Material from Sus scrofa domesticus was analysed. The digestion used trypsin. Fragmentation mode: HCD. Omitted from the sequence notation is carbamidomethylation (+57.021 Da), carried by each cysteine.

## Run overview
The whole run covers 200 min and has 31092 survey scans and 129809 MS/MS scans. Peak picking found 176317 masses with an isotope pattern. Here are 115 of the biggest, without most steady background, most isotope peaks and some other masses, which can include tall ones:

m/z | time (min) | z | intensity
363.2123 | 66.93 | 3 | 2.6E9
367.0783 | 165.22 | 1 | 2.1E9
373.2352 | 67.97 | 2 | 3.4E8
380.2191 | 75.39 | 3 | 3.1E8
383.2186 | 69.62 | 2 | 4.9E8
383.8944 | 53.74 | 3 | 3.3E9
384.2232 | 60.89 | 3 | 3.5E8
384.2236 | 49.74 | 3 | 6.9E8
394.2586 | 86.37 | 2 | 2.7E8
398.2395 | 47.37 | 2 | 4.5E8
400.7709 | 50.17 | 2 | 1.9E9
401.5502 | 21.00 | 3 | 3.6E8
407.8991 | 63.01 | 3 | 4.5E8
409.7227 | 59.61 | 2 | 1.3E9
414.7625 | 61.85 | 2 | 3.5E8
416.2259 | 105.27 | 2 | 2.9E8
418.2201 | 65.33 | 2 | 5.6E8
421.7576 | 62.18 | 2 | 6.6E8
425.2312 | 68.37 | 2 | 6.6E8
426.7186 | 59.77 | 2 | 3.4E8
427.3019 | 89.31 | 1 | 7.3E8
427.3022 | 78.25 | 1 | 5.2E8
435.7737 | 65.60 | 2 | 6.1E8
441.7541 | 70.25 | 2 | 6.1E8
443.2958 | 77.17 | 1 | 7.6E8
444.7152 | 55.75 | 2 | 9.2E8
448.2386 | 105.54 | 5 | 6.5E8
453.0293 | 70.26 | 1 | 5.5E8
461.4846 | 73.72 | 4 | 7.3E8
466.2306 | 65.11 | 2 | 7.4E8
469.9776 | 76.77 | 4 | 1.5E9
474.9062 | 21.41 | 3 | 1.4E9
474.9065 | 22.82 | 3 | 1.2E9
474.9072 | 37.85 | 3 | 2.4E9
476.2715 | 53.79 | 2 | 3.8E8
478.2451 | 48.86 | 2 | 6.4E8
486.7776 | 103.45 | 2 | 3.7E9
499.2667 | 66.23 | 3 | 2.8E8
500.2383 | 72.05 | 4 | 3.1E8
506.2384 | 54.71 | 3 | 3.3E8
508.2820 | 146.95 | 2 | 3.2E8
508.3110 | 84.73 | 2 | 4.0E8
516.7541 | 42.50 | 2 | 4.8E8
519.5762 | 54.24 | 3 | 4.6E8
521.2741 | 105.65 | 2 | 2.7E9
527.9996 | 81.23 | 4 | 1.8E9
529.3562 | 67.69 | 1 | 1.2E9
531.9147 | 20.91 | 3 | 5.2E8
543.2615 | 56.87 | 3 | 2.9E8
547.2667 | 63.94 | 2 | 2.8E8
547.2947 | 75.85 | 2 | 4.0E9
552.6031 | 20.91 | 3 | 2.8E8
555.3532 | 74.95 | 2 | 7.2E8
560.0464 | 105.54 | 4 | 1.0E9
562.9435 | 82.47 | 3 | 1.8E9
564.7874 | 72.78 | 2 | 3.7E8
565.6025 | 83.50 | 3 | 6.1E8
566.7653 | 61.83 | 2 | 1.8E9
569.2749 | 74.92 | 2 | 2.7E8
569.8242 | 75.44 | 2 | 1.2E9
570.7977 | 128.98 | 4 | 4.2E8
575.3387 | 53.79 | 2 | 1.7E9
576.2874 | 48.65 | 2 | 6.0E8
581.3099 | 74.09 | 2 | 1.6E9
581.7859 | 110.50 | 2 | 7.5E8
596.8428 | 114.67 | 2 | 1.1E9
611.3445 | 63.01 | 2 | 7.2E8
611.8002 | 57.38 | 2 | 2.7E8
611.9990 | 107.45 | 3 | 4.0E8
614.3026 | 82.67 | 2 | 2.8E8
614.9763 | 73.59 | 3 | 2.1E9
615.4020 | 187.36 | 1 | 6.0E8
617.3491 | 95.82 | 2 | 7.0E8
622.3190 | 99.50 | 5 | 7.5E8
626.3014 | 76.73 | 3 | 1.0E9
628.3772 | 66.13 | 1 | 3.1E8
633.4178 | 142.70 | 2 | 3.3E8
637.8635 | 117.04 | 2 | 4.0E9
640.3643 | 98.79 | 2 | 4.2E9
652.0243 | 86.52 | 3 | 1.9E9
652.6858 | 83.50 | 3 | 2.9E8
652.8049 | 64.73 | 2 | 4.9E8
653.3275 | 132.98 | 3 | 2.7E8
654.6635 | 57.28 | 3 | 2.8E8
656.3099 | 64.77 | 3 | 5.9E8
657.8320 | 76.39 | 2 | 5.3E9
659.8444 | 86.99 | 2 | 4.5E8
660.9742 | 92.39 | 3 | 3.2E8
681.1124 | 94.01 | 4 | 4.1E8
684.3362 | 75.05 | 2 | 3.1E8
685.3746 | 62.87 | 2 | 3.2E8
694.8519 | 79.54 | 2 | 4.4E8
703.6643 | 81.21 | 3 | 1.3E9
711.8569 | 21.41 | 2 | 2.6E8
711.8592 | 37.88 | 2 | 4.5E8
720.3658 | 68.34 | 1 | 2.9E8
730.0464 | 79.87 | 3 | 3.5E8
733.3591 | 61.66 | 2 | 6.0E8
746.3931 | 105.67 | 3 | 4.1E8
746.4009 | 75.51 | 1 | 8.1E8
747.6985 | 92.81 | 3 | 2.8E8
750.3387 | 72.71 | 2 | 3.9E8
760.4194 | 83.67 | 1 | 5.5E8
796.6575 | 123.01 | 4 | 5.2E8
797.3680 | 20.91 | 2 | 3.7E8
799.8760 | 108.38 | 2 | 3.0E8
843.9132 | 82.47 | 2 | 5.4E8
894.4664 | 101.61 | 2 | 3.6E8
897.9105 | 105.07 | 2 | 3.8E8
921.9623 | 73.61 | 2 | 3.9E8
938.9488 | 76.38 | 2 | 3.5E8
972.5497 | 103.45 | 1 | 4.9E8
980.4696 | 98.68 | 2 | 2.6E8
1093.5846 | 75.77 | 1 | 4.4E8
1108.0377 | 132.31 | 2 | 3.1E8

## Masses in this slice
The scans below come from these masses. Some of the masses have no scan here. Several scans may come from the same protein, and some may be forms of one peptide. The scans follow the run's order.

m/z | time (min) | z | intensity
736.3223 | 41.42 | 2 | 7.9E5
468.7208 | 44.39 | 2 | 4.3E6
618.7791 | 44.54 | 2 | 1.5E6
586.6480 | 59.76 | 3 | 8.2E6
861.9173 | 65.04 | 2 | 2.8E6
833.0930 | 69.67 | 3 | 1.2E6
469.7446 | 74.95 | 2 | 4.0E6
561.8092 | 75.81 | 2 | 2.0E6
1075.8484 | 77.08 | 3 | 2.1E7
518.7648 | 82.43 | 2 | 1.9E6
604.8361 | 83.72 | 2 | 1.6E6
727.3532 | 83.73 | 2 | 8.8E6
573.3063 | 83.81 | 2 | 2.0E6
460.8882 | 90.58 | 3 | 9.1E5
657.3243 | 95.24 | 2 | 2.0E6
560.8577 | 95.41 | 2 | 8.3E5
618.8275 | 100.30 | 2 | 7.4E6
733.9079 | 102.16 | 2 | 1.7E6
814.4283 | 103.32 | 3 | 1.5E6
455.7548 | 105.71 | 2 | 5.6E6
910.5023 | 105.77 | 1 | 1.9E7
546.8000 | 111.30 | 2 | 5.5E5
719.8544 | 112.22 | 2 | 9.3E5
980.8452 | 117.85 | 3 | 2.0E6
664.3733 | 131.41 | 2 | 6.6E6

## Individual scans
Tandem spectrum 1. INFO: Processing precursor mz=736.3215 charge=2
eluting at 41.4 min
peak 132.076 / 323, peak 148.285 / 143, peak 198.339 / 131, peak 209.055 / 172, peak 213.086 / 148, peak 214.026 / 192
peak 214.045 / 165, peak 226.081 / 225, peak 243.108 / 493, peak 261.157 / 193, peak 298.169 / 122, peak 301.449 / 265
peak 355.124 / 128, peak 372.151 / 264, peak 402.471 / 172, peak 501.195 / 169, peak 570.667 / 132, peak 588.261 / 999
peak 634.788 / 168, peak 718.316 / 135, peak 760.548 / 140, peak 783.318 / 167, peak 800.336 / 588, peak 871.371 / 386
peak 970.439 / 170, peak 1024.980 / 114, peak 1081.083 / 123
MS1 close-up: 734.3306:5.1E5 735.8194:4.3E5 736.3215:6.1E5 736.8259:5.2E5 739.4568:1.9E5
Proposed sequence: NQEEVAPDPDDNK via the M+1 peak
P(correct): 99%
From: Inverted formin 2 (INF2, A0A286ZUJ0)
Peak identities: 588.261 [y5], 800.336 [y7], 243.108 [b2], 871.371 [y8], 372.151 [b3], 226.081 [b2-NH3], 261.157 [y2], 970.439 [y9], 501.195 [b4], 783.318 [y7-NH3], 213.086 [internal PD], 355.124 [b3-NH3]

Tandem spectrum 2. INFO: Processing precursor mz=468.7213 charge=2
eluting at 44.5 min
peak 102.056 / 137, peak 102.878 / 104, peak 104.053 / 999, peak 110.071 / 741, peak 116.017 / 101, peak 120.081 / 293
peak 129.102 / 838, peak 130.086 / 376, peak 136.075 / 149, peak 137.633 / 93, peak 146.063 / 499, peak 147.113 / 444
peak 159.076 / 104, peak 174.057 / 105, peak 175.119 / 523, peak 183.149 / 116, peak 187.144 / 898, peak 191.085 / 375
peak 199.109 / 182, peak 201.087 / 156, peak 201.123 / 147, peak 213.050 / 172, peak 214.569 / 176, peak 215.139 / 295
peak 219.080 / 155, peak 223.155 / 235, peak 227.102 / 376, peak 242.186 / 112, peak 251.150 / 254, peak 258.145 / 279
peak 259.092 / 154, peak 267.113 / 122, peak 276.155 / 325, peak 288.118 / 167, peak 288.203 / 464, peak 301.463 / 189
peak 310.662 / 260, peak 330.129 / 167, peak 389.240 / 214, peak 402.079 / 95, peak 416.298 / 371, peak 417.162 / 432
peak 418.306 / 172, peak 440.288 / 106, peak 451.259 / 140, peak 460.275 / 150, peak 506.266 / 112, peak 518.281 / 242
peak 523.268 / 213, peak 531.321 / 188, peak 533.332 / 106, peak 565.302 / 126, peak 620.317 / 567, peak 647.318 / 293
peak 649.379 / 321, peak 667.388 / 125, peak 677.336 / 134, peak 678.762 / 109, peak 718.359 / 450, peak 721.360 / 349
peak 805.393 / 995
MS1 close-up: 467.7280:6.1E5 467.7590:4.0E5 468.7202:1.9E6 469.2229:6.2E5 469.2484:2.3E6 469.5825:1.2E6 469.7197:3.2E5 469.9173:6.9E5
Proposed sequence: MSAEEIEK
P(correct): 99%
From: Malignant T-cell-amplified sequence (A0A8D0PD46)
Peak identities: 104.053 [M immonium], 805.393 [y7], 129.102 [y1-H2O], 718.359 [y6], 147.113 [y1], 417.162 [internal SAEE], 130.086 [y1-NH3], 191.085 [a2], 276.155 [y2], 647.318 [y5], 258.145 [y2-H2O], 518.281 [y4], 389.240 [y3], 288.118 [internal SAE], 330.129 [internal AEE], 219.080 [b2], 102.056 [E immonium]

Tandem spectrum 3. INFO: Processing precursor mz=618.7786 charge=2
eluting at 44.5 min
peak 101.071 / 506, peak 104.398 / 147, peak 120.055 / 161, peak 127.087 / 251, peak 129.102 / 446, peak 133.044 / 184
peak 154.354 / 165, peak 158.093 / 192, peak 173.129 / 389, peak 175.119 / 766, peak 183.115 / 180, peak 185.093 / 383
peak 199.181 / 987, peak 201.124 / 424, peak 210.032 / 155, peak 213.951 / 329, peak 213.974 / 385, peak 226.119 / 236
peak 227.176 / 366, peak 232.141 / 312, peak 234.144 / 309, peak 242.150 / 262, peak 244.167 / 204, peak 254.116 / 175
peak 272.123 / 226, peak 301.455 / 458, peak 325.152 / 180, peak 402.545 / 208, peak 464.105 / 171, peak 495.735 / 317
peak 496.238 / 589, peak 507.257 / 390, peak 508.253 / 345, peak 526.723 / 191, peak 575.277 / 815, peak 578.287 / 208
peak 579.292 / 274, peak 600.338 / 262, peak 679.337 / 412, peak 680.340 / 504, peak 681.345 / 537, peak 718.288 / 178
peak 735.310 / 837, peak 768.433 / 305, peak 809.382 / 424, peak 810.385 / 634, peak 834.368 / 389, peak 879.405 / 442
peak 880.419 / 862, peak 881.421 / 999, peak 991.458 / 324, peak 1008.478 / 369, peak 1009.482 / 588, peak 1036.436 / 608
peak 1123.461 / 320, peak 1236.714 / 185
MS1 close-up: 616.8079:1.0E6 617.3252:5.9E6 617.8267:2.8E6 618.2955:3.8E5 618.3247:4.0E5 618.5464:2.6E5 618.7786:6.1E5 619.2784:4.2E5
Proposed sequence: LSSDVCPTSDR
P(correct): 99%
From: Cation-independent mannose-6-phosphate receptor (A0A4X1VUZ3)
Peak identities: 735.310 [y6], 575.277 [y5], 175.119 [y1], 1036.436 [y9], 201.124 [b2], 834.368 [y7], 173.129 [a2], 1123.461 [y10], 158.093 [y1-NH3], 133.044 [C(cam) immonium], 183.115 [b2-H2O], 718.288 [y6-NH3]

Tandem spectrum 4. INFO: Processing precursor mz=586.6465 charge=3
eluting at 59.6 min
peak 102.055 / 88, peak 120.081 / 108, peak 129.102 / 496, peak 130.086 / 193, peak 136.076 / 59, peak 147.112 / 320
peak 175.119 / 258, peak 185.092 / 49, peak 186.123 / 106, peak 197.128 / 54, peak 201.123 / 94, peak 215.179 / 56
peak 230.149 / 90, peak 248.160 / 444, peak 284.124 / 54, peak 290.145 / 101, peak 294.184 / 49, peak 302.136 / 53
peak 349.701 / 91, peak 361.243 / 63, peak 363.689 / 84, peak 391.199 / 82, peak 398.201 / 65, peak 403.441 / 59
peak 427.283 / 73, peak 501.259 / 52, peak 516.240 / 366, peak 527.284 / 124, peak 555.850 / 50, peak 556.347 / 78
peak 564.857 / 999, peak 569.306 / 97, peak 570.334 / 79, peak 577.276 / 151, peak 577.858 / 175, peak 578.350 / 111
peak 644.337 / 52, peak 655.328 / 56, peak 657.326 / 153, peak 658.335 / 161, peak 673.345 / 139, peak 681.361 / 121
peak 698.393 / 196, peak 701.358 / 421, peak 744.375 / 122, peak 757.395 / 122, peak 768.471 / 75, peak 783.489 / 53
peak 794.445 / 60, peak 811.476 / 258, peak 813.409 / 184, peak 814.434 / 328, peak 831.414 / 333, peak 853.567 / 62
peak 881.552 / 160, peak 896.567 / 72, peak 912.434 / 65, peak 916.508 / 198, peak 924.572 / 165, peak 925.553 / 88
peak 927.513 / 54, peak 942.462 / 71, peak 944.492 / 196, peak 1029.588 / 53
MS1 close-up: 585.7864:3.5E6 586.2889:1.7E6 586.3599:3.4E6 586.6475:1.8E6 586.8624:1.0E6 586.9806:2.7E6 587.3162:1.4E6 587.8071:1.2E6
Proposed sequence: RLCAATASILGKPEDR
P(correct): 99%
From: D-dopachrome decarboxylase (DDT, A0A8W4FG18)
Peak identities: 701.358 [y6], 516.240 [y4], 831.414 [b8], 814.434 [y7], 175.119 [y1], 944.492 [b9], 813.409 [b8-H2O], 673.345 [b6], 744.375 [b7], 290.145 [y2], 102.055 [E immonium], 363.689 [b7-H2O 2+], 655.328 [b6-H2O], 927.513 [y8], 644.337 [y5], 501.259 [b4]

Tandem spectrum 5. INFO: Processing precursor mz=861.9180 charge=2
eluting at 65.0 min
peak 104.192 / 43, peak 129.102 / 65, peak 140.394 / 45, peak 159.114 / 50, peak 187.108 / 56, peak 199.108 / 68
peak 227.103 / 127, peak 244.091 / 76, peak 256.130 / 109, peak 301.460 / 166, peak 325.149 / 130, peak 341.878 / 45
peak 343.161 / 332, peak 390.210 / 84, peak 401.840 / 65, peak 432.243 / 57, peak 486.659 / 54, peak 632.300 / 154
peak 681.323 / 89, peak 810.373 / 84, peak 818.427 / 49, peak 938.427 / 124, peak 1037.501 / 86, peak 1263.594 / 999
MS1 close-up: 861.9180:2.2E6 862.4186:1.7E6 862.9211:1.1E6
Proposed sequence: VSSSVPEVQEQYSQR
P(correct): 99%
From: Inverted formin 2 (INF2, A0A286ZUJ0)
Peak identities: 1263.594 [y10], 343.161 [b4-H2O], 632.300 [y10 2+], 227.103 [internal PE], 938.427 [y7], 256.130 [b3-H2O], 681.323 [y5], 1037.501 [y8], 810.373 [y6], 390.210 [y3], 199.108 [internal PE-CO], 187.108 [b2], 159.114 [a2]

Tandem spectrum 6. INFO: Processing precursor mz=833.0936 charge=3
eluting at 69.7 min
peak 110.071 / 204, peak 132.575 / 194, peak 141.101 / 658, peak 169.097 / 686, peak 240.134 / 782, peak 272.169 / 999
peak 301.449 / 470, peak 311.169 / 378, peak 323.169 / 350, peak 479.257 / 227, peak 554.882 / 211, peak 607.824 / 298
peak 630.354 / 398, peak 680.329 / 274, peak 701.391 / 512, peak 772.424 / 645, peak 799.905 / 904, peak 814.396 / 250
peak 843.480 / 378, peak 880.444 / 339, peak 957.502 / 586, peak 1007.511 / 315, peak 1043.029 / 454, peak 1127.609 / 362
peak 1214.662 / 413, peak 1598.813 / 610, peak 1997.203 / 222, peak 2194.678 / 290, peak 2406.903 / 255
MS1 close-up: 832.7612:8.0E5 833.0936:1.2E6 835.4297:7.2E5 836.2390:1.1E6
Proposed sequence: APAATAGGTSLPASESGLNAAATKEPR via the M+1 peak
P(correct): 99%
From: Inverted formin 2 (INF2, A0A286ZUJ0)
Peak identities: 272.169 [y2], 799.905 [y16 2+], 240.134 [b3], 169.097 [b2], 141.101 [a2], 772.424 [y7], 1598.813 [y16], 957.502 [y9], 701.391 [y6], 1043.029 [y22 2+], 1214.662 [y12], 630.354 [y5], 311.169 [b4], 1127.609 [y11], 880.444 [b11-H2O], 1007.511 [y21 2+], 607.824 [y12 2+], 680.329 [b9-H2O], 479.257 [y9 2+]

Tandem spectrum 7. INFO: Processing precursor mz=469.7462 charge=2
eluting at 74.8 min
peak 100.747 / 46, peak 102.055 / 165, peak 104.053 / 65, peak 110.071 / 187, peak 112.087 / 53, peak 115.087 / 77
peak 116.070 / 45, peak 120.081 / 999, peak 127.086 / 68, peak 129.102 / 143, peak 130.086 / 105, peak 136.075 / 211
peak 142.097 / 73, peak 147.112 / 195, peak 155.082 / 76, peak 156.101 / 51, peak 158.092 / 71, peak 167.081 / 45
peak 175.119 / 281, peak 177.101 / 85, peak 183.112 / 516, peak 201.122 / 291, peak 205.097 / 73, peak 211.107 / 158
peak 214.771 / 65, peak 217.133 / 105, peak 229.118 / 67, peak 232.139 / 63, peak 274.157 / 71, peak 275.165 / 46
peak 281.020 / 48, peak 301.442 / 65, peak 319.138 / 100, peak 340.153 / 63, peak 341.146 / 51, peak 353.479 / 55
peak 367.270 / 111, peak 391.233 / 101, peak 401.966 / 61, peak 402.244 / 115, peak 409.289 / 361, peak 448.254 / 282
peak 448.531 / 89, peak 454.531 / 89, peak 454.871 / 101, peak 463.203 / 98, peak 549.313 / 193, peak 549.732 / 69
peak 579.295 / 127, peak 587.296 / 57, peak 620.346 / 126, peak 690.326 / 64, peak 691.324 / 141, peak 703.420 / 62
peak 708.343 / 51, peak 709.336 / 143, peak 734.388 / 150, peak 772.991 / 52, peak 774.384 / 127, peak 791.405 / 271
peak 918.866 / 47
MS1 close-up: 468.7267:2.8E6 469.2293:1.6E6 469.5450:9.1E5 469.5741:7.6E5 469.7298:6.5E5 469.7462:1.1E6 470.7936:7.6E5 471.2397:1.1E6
Proposed sequence: FGNAFLNR
P(correct): 99%
From: EH domain-containing protein 1 (EHD1, A0A4X1V6R3)
Peak identities: 120.081 [F immonium], 175.119 [y1], 791.405 [y7], 549.313 [y4], 734.388 [y6], 774.384 [y7-NH3], 620.346 [y5], 402.244 [y3], 319.138 [b3], 177.101 [a2], 205.097 [b2], 158.092 [y1-NH3], 112.087 [R-NH3 immonium], 275.165 [y4 2+]

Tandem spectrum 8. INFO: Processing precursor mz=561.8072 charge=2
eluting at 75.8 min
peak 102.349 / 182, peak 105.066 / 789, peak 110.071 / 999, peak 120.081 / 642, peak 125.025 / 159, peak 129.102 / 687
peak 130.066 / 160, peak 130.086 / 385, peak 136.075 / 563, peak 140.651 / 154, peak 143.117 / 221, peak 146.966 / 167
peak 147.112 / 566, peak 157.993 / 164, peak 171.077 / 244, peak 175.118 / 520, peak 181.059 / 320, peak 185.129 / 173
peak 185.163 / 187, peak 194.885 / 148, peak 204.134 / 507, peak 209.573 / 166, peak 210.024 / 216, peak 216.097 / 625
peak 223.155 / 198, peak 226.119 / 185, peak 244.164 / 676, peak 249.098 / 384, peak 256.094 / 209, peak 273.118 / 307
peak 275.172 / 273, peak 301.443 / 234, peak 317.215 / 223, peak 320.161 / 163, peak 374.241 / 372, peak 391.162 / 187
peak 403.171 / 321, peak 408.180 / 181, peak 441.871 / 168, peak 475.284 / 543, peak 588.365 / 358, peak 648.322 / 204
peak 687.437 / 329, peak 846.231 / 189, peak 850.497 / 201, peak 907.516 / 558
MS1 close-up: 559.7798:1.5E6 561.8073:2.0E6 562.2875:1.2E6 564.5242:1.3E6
Proposed sequence: SQGYVLTGIGK
P(correct): 90%
From: Cation-independent mannose-6-phosphate receptor (A0A4X1VUZ3)
Peak identities: 129.102 [y1-H2O], 216.097 [b2], 147.112 [y1], 136.075 [Y immonium], 907.516 [y9], 475.284 [y5], 204.134 [y2], 130.086 [y1-NH3], 374.241 [y4], 588.365 [y6], 687.437 [y7], 273.118 [b3], 317.215 [y3], 256.094 [b3-NH3], 648.322 [b6], 850.497 [y8], 320.161 [internal GYV]

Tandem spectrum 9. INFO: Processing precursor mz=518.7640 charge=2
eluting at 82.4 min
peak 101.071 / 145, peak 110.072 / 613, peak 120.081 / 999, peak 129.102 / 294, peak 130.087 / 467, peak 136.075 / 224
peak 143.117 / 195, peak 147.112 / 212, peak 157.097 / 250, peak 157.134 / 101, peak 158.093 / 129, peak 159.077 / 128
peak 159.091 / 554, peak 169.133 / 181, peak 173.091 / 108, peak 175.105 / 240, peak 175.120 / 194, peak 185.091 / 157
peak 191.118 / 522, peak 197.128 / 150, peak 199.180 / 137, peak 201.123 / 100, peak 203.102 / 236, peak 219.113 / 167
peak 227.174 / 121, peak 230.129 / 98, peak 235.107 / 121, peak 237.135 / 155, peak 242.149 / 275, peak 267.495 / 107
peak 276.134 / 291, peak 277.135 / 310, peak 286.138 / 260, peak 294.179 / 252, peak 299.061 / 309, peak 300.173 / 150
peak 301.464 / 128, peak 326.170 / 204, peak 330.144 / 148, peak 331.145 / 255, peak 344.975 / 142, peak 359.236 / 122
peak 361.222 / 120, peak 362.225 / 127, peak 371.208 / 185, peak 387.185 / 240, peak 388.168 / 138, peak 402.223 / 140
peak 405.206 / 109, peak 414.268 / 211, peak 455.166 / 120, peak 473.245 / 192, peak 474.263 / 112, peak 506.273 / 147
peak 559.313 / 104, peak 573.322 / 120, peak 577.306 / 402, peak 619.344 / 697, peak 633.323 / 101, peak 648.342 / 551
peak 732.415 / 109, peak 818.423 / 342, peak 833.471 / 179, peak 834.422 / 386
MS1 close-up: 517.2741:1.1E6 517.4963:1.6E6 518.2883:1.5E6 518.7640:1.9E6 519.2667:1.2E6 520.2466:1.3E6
Proposed sequence: TTWAASPFR
P(correct): 99%
From: BAG family molecular chaperone regulator 3 (BAG3, A0A0B8RTW8)
Peak identities: 120.081 [F immonium], 159.091 [W immonium], 648.342 [y6], 577.306 [y5], 834.422 [y7], 175.105 [a2], 203.102 [b2], 175.120 [y1], 185.091 [b2-H2O], 506.273 [y4], 158.093 [y1-NH3]

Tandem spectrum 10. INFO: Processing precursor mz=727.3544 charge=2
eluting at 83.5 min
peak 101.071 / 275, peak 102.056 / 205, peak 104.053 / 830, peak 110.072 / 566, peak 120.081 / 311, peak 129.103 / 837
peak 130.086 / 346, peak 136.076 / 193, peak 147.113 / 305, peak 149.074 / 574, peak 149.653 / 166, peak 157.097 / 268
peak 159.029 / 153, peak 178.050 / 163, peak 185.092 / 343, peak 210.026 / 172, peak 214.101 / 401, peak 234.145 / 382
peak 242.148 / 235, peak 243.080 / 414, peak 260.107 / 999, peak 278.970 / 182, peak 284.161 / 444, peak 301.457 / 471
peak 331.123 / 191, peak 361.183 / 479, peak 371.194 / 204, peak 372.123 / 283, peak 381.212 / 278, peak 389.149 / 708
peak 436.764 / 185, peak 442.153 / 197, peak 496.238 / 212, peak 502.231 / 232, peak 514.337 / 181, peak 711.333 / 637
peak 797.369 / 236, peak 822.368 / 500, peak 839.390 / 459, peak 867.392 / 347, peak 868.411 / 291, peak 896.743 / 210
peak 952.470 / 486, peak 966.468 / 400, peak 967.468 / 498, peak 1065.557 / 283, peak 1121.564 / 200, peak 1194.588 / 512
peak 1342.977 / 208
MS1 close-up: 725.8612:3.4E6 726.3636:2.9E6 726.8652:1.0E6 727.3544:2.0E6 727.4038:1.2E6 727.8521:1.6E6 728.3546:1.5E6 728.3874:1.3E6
Proposed sequence: MQELLQSQDFSK
P(correct): 99%
From: EH domain-containing protein 1 (EHD1, A0A4X1V6R3)
Peak identities: 260.107 [b2], 129.103 [y1-H2O], 104.053 [M immonium], 389.149 [b3], 711.333 [y6], 1194.588 [y10], 822.368 [y7-NH3], 952.470 [y8], 839.390 [y7], 243.080 [b2-NH3], 234.145 [y2], 130.086 [y1-NH3], 120.081 [F immonium], 147.113 [y1], 372.123 [b3-NH3], 1065.557 [y9], 381.212 [y3], 101.071 [Q immonium], 242.148 [internal LQ], 502.231 [b4], 496.238 [y4], 102.056 [E immonium], 371.194 [internal QEL], 331.123 [internal SQD]

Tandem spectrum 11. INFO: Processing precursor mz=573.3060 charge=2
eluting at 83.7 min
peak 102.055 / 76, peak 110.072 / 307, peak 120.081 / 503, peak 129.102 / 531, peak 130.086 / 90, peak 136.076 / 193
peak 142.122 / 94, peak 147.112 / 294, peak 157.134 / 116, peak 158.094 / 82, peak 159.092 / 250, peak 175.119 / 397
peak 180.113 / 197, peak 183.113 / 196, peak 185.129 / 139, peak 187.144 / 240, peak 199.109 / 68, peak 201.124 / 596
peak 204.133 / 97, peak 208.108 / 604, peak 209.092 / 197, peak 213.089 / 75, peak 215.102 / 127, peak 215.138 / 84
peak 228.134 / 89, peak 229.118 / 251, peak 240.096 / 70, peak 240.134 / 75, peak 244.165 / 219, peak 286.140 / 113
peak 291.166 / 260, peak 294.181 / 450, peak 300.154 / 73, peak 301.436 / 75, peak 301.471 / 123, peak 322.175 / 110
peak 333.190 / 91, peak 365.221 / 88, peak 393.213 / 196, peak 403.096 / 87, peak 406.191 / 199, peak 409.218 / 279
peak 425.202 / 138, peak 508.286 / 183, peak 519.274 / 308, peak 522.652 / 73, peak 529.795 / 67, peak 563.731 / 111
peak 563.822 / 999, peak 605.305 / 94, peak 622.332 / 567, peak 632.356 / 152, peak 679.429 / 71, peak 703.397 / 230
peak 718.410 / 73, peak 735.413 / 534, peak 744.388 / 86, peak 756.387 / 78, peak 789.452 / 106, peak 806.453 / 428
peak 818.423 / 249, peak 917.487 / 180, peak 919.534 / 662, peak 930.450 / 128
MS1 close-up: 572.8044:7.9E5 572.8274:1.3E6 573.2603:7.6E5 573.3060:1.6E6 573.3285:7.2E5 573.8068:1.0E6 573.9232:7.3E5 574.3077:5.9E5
Proposed sequence: EVVDAIIDSGK
P(correct): 99%
From: LanC-like protein 2 (LANCL2, A0A4X1U886)
Peak identities: 201.124 [a2], 129.102 [y1-H2O], 519.274 [y5], 147.112 [y1], 291.166 [y3], 229.118 [b2], 818.423 [y8], 703.397 [y7], 406.191 [y4], 917.487 [y9], 632.356 [y6], 425.202 [b4-H2O], 286.140 [internal VDA], 204.133 [y2], 130.086 [y1-NH3], 102.055 [a1], 300.154 [internal DAI]
Probable co-eluting peptide: QPLALNVAYR, charge 2, m/z 572.83; its peaks: 175.119 [y1], 409.218 [y3], 508.286 [y4], 622.332 [y5], 735.413 [y6], 806.453 [y7], 919.534 [y8]

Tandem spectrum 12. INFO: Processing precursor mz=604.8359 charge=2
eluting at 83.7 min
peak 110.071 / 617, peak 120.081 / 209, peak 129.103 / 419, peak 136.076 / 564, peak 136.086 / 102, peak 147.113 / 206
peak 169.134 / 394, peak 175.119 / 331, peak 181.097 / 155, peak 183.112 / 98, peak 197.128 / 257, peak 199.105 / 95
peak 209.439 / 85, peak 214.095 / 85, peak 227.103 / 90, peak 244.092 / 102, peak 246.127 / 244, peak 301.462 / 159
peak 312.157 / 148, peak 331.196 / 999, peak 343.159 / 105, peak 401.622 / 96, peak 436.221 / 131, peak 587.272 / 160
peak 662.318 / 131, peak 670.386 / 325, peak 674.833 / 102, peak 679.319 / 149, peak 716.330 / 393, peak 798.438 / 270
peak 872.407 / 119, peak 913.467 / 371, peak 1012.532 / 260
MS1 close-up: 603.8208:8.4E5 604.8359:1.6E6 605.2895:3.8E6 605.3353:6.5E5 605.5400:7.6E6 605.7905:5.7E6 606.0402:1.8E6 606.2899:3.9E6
Proposed sequence: VPVDGAPIDIGR
P(correct): 90%
From: Cation-independent mannose-6-phosphate receptor (A0A4X1VUZ3)
Peak identities: 169.134 [a2], 913.467 [y9], 175.119 [y1], 670.386 [y6], 798.438 [y8], 1012.532 [y10], 197.128 [b2], 343.159 [internal VDGA], 244.092 [internal DGA]

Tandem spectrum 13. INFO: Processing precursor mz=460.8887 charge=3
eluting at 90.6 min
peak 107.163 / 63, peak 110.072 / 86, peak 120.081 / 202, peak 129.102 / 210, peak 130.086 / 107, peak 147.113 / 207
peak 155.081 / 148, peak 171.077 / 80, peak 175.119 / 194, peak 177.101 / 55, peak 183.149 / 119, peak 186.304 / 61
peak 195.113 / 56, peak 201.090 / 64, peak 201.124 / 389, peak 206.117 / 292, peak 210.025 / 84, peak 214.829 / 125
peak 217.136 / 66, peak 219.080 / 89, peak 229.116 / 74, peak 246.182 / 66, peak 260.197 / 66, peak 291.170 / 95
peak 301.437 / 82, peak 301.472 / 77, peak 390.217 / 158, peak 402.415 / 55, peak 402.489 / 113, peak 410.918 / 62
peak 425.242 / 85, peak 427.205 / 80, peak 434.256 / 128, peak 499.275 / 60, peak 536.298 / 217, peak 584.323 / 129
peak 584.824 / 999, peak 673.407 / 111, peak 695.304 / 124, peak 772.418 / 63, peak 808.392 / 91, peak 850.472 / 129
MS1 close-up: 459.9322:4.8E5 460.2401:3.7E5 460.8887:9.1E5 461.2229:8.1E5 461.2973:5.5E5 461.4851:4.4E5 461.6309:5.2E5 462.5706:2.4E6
Proposed sequence: unknown

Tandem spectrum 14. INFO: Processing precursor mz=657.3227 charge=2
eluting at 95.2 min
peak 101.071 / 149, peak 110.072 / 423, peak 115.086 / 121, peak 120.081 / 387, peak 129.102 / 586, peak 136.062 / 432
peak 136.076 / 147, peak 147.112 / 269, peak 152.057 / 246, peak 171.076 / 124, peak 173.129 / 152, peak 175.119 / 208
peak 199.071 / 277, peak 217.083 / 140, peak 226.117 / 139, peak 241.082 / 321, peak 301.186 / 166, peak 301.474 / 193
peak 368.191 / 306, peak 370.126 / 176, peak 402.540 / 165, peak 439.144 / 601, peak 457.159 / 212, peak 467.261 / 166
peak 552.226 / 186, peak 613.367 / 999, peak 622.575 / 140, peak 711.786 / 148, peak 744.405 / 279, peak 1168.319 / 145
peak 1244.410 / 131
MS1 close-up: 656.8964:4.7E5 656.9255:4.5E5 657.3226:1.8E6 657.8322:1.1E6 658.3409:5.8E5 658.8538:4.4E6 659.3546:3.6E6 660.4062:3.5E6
Proposed sequence: (pyro)-QEESLMPAQAVK
P(correct): 99%
From: EH domain-containing protein 1 (EHD1, A0A4X1V6R3)
Peak identities: 613.367 [y6], 439.144 [b4-H2O], 129.102 [y1-H2O], 241.082 [b2], 368.191 [internal PAQA], 744.405 [y7], 147.112 [y1], 457.159 [b4], 552.226 [b5-H2O], 370.126 [b3], 467.261 [internal PAQAV], 101.071 [Q immonium]

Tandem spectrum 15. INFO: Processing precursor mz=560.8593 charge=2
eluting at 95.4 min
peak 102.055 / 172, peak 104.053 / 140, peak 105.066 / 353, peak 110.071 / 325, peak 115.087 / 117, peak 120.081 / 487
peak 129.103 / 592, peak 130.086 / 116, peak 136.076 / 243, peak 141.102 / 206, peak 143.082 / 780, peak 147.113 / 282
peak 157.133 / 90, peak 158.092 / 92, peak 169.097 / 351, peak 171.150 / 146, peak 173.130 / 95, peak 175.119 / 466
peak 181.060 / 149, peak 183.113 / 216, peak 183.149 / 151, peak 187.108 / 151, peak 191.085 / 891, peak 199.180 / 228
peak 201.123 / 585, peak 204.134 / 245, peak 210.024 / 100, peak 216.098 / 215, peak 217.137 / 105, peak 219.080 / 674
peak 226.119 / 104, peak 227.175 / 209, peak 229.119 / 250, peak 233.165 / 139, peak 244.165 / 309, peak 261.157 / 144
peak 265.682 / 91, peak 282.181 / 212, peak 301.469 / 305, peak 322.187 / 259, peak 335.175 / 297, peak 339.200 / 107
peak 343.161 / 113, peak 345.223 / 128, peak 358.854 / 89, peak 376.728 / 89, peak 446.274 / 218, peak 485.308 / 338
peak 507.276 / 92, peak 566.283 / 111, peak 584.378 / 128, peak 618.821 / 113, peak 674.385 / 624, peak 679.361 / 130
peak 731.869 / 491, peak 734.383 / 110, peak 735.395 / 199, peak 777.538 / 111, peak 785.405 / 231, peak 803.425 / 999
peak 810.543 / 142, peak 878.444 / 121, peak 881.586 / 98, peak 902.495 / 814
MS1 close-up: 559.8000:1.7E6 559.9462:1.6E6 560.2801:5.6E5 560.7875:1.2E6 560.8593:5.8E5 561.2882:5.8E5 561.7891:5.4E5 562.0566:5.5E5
Proposed sequence: AAPALLVPLQK
P(correct): 90%
From: BPI fold containing family B member 2 (BPIFB2, A0A5G2RIT7)
Peak identities: 143.082 [b2], 129.103 [y1-H2O], 485.308 [y4], 147.113 [y1], 810.543 [y7], 584.378 [y5], 115.087 [a2], 130.086 [y1-NH3], 881.586 [y8]

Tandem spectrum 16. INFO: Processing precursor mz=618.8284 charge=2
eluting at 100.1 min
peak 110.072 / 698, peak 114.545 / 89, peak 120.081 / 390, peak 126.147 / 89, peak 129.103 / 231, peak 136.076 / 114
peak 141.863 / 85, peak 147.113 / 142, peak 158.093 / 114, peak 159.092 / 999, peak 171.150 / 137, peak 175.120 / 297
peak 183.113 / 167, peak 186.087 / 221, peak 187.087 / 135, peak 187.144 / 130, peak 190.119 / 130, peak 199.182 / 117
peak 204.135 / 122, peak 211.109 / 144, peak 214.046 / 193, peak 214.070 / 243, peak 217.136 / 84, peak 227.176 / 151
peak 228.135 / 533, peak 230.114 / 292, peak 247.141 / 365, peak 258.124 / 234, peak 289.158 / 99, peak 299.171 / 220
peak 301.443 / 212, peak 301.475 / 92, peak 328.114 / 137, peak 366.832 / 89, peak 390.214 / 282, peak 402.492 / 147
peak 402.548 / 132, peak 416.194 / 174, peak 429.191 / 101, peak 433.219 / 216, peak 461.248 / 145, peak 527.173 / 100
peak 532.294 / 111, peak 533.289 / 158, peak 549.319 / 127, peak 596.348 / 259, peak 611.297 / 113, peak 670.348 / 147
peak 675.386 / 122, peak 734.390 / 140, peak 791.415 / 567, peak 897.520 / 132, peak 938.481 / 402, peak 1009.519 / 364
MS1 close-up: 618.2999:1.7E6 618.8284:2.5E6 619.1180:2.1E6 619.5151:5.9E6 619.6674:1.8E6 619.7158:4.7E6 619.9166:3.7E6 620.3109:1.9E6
Against scan 7, this peptide measures about 298.16 Da heavier. The peaks in common include scan 7's y1, y4, y6 and y7.
Proposed sequence: LNAFGNAFLNR
P(correct): 99%
From: EH domain-containing protein 1 (EHD1, A0A4X1V6R3)
Peak identities: 791.415 [y7], 228.135 [b2], 938.481 [y8], 120.081 [F immonium], 1009.519 [y9], 175.120 [y1], 299.171 [b3], 211.109 [b2-NH3], 734.390 [y6], 549.319 [y4], 158.093 [y1-NH3], 532.294 [y4-NH3], 289.158 [y2]

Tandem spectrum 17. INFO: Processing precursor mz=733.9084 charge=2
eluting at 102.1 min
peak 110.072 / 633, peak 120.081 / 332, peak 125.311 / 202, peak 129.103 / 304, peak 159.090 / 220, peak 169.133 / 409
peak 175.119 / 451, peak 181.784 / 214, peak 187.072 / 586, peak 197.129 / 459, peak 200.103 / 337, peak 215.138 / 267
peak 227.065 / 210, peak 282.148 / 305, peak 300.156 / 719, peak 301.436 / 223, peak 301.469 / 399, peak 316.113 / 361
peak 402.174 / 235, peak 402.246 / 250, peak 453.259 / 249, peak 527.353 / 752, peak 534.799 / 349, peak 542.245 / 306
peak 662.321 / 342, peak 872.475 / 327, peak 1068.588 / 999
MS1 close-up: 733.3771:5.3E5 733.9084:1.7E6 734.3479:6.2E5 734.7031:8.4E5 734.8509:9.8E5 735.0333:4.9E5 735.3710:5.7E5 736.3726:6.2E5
Proposed sequence: EGLVPVTEDPVAIK
P(correct): 90%
From: Ubiquitin carboxyl-terminal hydrolase (USP10, A0A8D0SF52)
Peak identities: 1068.588 [y10], 527.353 [y5], 300.156 [b3], 187.072 [b2], 534.799 [y10 2+], 872.475 [y8], 542.245 [internal PVTED], 282.148 [b3-H2O], 129.103 [y1-H2O]

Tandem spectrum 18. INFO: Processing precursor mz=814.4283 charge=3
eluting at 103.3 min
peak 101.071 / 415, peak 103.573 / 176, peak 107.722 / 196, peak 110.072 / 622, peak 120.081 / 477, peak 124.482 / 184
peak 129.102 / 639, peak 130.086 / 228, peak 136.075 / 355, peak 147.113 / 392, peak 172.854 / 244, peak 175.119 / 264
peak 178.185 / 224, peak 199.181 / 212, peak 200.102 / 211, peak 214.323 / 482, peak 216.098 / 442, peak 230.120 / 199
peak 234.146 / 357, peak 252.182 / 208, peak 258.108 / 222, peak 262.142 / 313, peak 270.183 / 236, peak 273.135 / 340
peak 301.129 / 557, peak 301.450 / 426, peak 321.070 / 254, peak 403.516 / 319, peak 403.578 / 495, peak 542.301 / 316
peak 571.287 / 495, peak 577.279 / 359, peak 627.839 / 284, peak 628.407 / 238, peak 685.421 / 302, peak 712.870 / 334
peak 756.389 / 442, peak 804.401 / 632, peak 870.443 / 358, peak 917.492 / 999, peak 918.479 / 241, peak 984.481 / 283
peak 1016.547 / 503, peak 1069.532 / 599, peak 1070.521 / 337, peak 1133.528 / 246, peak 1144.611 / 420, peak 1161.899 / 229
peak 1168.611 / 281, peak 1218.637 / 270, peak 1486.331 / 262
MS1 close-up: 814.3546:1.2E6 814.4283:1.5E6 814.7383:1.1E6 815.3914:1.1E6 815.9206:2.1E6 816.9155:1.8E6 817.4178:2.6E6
Proposed sequence: RVASQVDGGAQVQQVLNIECLR via the M+1 peak
P(correct): 99%
From: AP-2 complex subunit alpha (AP2A1, A0A4X1VX70)
Peak identities: 917.492 [y7], 804.401 [y6], 1069.532 [b11], 1016.547 [y8], 120.081 [b2-NH3 2+], 756.389 [b7], 1144.611 [y9], 101.071 [Q immonium], 577.279 [y4], 870.443 [b9], 712.870 [b14 2+], 542.301 [b5], 627.839 [y10-H2O 2+], 1168.611 [b12], 175.119 [y1]

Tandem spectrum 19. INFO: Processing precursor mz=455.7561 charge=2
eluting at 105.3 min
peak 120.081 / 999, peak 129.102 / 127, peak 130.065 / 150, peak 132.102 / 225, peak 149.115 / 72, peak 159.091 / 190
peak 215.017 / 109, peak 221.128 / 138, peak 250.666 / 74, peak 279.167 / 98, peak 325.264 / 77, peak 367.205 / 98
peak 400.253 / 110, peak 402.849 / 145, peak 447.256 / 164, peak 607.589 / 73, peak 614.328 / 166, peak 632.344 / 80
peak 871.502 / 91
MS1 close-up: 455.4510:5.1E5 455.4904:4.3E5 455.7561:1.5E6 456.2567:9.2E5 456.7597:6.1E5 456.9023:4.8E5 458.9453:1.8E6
Proposed sequence: KGTIMTFL
P(correct): 90%
From: D-dopachrome decarboxylase (DDT, A0A8W4FG18)
Peak identities: 120.081 [F immonium], 132.102 [y1], 614.328 [b6-H2O], 400.253 [b4], 279.167 [y2], 632.344 [b6]

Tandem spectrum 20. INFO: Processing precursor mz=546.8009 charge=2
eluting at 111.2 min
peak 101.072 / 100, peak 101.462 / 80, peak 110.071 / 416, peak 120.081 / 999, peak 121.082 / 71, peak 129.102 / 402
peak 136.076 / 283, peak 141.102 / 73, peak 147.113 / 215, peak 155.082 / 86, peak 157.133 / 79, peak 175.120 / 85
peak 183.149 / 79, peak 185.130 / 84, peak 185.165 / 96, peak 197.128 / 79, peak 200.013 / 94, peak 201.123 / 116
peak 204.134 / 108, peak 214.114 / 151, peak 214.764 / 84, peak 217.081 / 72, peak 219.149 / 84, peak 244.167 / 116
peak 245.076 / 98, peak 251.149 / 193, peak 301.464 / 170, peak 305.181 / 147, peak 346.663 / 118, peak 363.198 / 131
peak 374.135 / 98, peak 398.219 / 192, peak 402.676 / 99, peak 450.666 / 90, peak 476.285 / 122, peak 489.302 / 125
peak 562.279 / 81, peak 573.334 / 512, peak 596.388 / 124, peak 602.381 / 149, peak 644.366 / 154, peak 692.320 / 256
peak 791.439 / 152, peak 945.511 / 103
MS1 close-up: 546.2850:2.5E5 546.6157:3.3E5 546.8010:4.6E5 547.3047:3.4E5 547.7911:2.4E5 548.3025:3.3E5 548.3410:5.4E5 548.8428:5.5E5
Proposed sequence: EDFVLAITGK
P(correct): 99%
From: Nuclear factor 1 C-type (NFIC, P21999) (or a close relative)
Peak identities: 120.081 [F immonium], 129.102 [y1-H2O], 147.113 [y1], 602.381 [y6], 305.181 [y3], 489.302 [y5], 204.134 [y2], 245.076 [b2], 374.135 [b3-H2O], 217.081 [a2]

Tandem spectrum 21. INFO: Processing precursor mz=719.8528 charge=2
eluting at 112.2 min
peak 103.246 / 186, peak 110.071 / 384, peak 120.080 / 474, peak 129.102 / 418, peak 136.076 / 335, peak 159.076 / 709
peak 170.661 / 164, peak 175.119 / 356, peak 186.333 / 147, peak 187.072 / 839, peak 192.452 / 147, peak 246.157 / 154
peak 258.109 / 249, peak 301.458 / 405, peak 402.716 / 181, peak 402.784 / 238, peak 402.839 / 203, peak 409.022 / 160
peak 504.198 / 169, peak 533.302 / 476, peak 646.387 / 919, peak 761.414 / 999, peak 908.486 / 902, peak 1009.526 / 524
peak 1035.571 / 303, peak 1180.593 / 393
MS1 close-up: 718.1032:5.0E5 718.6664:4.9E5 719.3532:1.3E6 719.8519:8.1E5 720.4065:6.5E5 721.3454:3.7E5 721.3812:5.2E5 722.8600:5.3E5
Proposed sequence: DAAGNTFDLSSLAR via the M+1 peak
P(correct): 99%
From: Cation-independent mannose-6-phosphate receptor (A0A4X1VUZ3)
Peak identities: 761.414 [y7], 646.387 [y6], 908.486 [y8], 187.072 [b2], 159.076 [a2], 1009.526 [y9], 533.302 [y5], 120.080 [F immonium], 1180.593 [y11], 175.119 [y1], 258.109 [b3], 246.157 [y2]

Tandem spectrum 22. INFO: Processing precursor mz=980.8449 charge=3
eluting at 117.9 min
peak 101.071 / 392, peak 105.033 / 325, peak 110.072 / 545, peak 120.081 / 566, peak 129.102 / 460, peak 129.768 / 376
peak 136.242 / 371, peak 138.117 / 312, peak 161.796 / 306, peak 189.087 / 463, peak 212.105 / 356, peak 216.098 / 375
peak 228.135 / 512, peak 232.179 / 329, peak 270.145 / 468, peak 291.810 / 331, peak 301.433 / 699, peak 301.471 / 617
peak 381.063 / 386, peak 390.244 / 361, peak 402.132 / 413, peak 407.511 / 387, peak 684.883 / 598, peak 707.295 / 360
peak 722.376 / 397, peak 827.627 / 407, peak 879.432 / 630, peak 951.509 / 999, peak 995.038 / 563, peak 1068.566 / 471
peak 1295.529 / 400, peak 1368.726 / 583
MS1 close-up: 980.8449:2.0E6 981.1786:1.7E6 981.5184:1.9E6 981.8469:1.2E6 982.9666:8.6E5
Proposed sequence: TSVQFQNFSPTVVHPGDLQAQLAVQTK
P(correct): 60%
From: AP-2 complex subunit alpha (AP2A1, A0A4X1VX70), if the peptide is right
Peak identities: 951.509 [y18 2+], 684.883 [y13 2+], 1368.726 [y13], 120.081 [F immonium], 995.038 [y19 2+], 110.072 [H immonium], 1068.566 [y20 2+], 270.145 [b3-H2O], 189.087 [b2], 129.102 [y1-H2O], 101.071 [Q immonium]

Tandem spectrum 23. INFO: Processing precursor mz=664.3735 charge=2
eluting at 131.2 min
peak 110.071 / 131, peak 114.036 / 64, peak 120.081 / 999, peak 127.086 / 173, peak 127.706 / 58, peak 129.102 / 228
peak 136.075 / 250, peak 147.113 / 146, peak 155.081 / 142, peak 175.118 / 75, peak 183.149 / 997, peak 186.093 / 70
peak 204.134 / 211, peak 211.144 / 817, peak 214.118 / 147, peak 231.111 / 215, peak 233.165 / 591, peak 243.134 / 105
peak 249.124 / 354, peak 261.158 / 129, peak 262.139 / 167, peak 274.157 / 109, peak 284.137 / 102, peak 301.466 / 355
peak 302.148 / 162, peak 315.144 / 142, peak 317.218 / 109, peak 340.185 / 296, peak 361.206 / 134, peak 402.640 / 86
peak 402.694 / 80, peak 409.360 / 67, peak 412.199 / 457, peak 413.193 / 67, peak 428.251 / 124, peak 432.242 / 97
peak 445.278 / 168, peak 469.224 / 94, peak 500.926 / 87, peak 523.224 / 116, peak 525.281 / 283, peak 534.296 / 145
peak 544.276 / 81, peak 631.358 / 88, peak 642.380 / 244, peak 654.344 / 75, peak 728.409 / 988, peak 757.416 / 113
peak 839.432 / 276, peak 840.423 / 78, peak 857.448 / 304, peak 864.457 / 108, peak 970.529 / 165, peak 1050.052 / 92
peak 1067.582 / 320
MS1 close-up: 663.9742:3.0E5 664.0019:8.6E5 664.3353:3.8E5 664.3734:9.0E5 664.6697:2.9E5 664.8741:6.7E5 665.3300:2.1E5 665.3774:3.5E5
Proposed sequence: FLPLEPWQIGK
P(correct): 99%
From: D-dopachrome decarboxylase (DDT, A0A8W4FG18)
Peak identities: 120.081 [F immonium], 728.409 [y6], 233.165 [a2], 412.199 [internal PWQ], 1067.582 [y9], 857.448 [y7], 340.185 [internal PLE], 525.281 [internal PWQI], 839.432 [y7-H2O], 129.102 [y1-H2O], 204.134 [y2], 445.278 [y4], 970.529 [y8], 147.113 [y1], 534.296 [y9 2+], 261.158 [b2], 428.251 [y4-NH3], 317.218 [y3], 631.358 [y5], 840.423 [y7-NH3]

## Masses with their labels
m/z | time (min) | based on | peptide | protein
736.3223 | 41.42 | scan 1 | NQEEVAPDPDDNK via the M+1 peak | INF2
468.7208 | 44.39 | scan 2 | MSAEEIEK | Malignant T-cell-amplified sequence (A0A8D0PD46)
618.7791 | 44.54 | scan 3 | LSSDVCPTSDR | Cation-independent mannose-6-phosphate receptor (A0A4X1VUZ3)
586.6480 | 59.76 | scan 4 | RLCAATASILGKPEDR | DDT
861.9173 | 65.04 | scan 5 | VSSSVPEVQEQYSQR | INF2
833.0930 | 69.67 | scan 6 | APAATAGGTSLPASESGLNAAATKEPR via the M+1 peak | INF2
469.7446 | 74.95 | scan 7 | FGNAFLNR | EHD1
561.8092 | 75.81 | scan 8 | SQGYVLTGIGK | Cation-independent mannose-6-phosphate receptor (A0A4X1VUZ3)
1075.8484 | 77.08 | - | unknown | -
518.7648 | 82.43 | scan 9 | TTWAASPFR | BAG3
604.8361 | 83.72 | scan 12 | VPVDGAPIDIGR | Cation-independent mannose-6-phosphate receptor (A0A4X1VUZ3)
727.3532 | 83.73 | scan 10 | MQELLQSQDFSK | EHD1
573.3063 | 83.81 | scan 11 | EVVDAIIDSGK | LANCL2
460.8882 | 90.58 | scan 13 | unknown | -
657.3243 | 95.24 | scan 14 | (pyro)-QEESLMPAQAVK | EHD1
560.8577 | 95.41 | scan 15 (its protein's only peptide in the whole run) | AAPALLVPLQK | BPIFB2 (rests on one peptide)
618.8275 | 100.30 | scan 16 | LNAFGNAFLNR | EHD1
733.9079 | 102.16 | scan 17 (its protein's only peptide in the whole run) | EGLVPVTEDPVAIK | USP10 (rests on one peptide)
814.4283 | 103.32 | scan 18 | RVASQVDGGAQVQQVLNIECLR via the M+1 peak | AP2A1
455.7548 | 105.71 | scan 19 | KGTIMTFL | DDT
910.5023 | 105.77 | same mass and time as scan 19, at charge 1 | KGTIMTFL | DDT
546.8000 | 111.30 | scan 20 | EDFVLAITGK | NFIC (or a close relative)
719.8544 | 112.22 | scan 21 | DAAGNTFDLSSLAR via the M+1 peak | Cation-independent mannose-6-phosphate receptor (A0A4X1VUZ3)
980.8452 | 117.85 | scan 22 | TSVQFQNFSPTVVHPGDLQAQLAVQTK (uncertain) | AP2A1, if the peptide is right
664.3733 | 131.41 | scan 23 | FLPLEPWQIGK | DDT

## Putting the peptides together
- Scans 1, 5 and 6: 3 peptides of Inverted formin 2 (INF2, A0A286ZUJ0). These scans cover residues 340-354, 499-525 and 700-712 of its 720 residues.
- Scans 3, 8, 12 and 21: 4 peptides of Cation-independent mannose-6-phosphate receptor (A0A4X1VUZ3). These scans cover residues 953-963, 1266-1276, 1374-1387 and 1716-1727 of its 2506 residues.
- Scans 4, 19 and 23: 3 peptides of D-dopachrome decarboxylase (DDT, A0A8W4FG18). These scans cover residues 22-37 and 100-118 of its 118 residues.
- Scans 7, 10, 14 and 16: 4 peptides of EH domain-containing protein 1 (EHD1, A0A4X1V6R3). These scans cover residues 192-202, 426-437 and 466-477 of its 601 residues.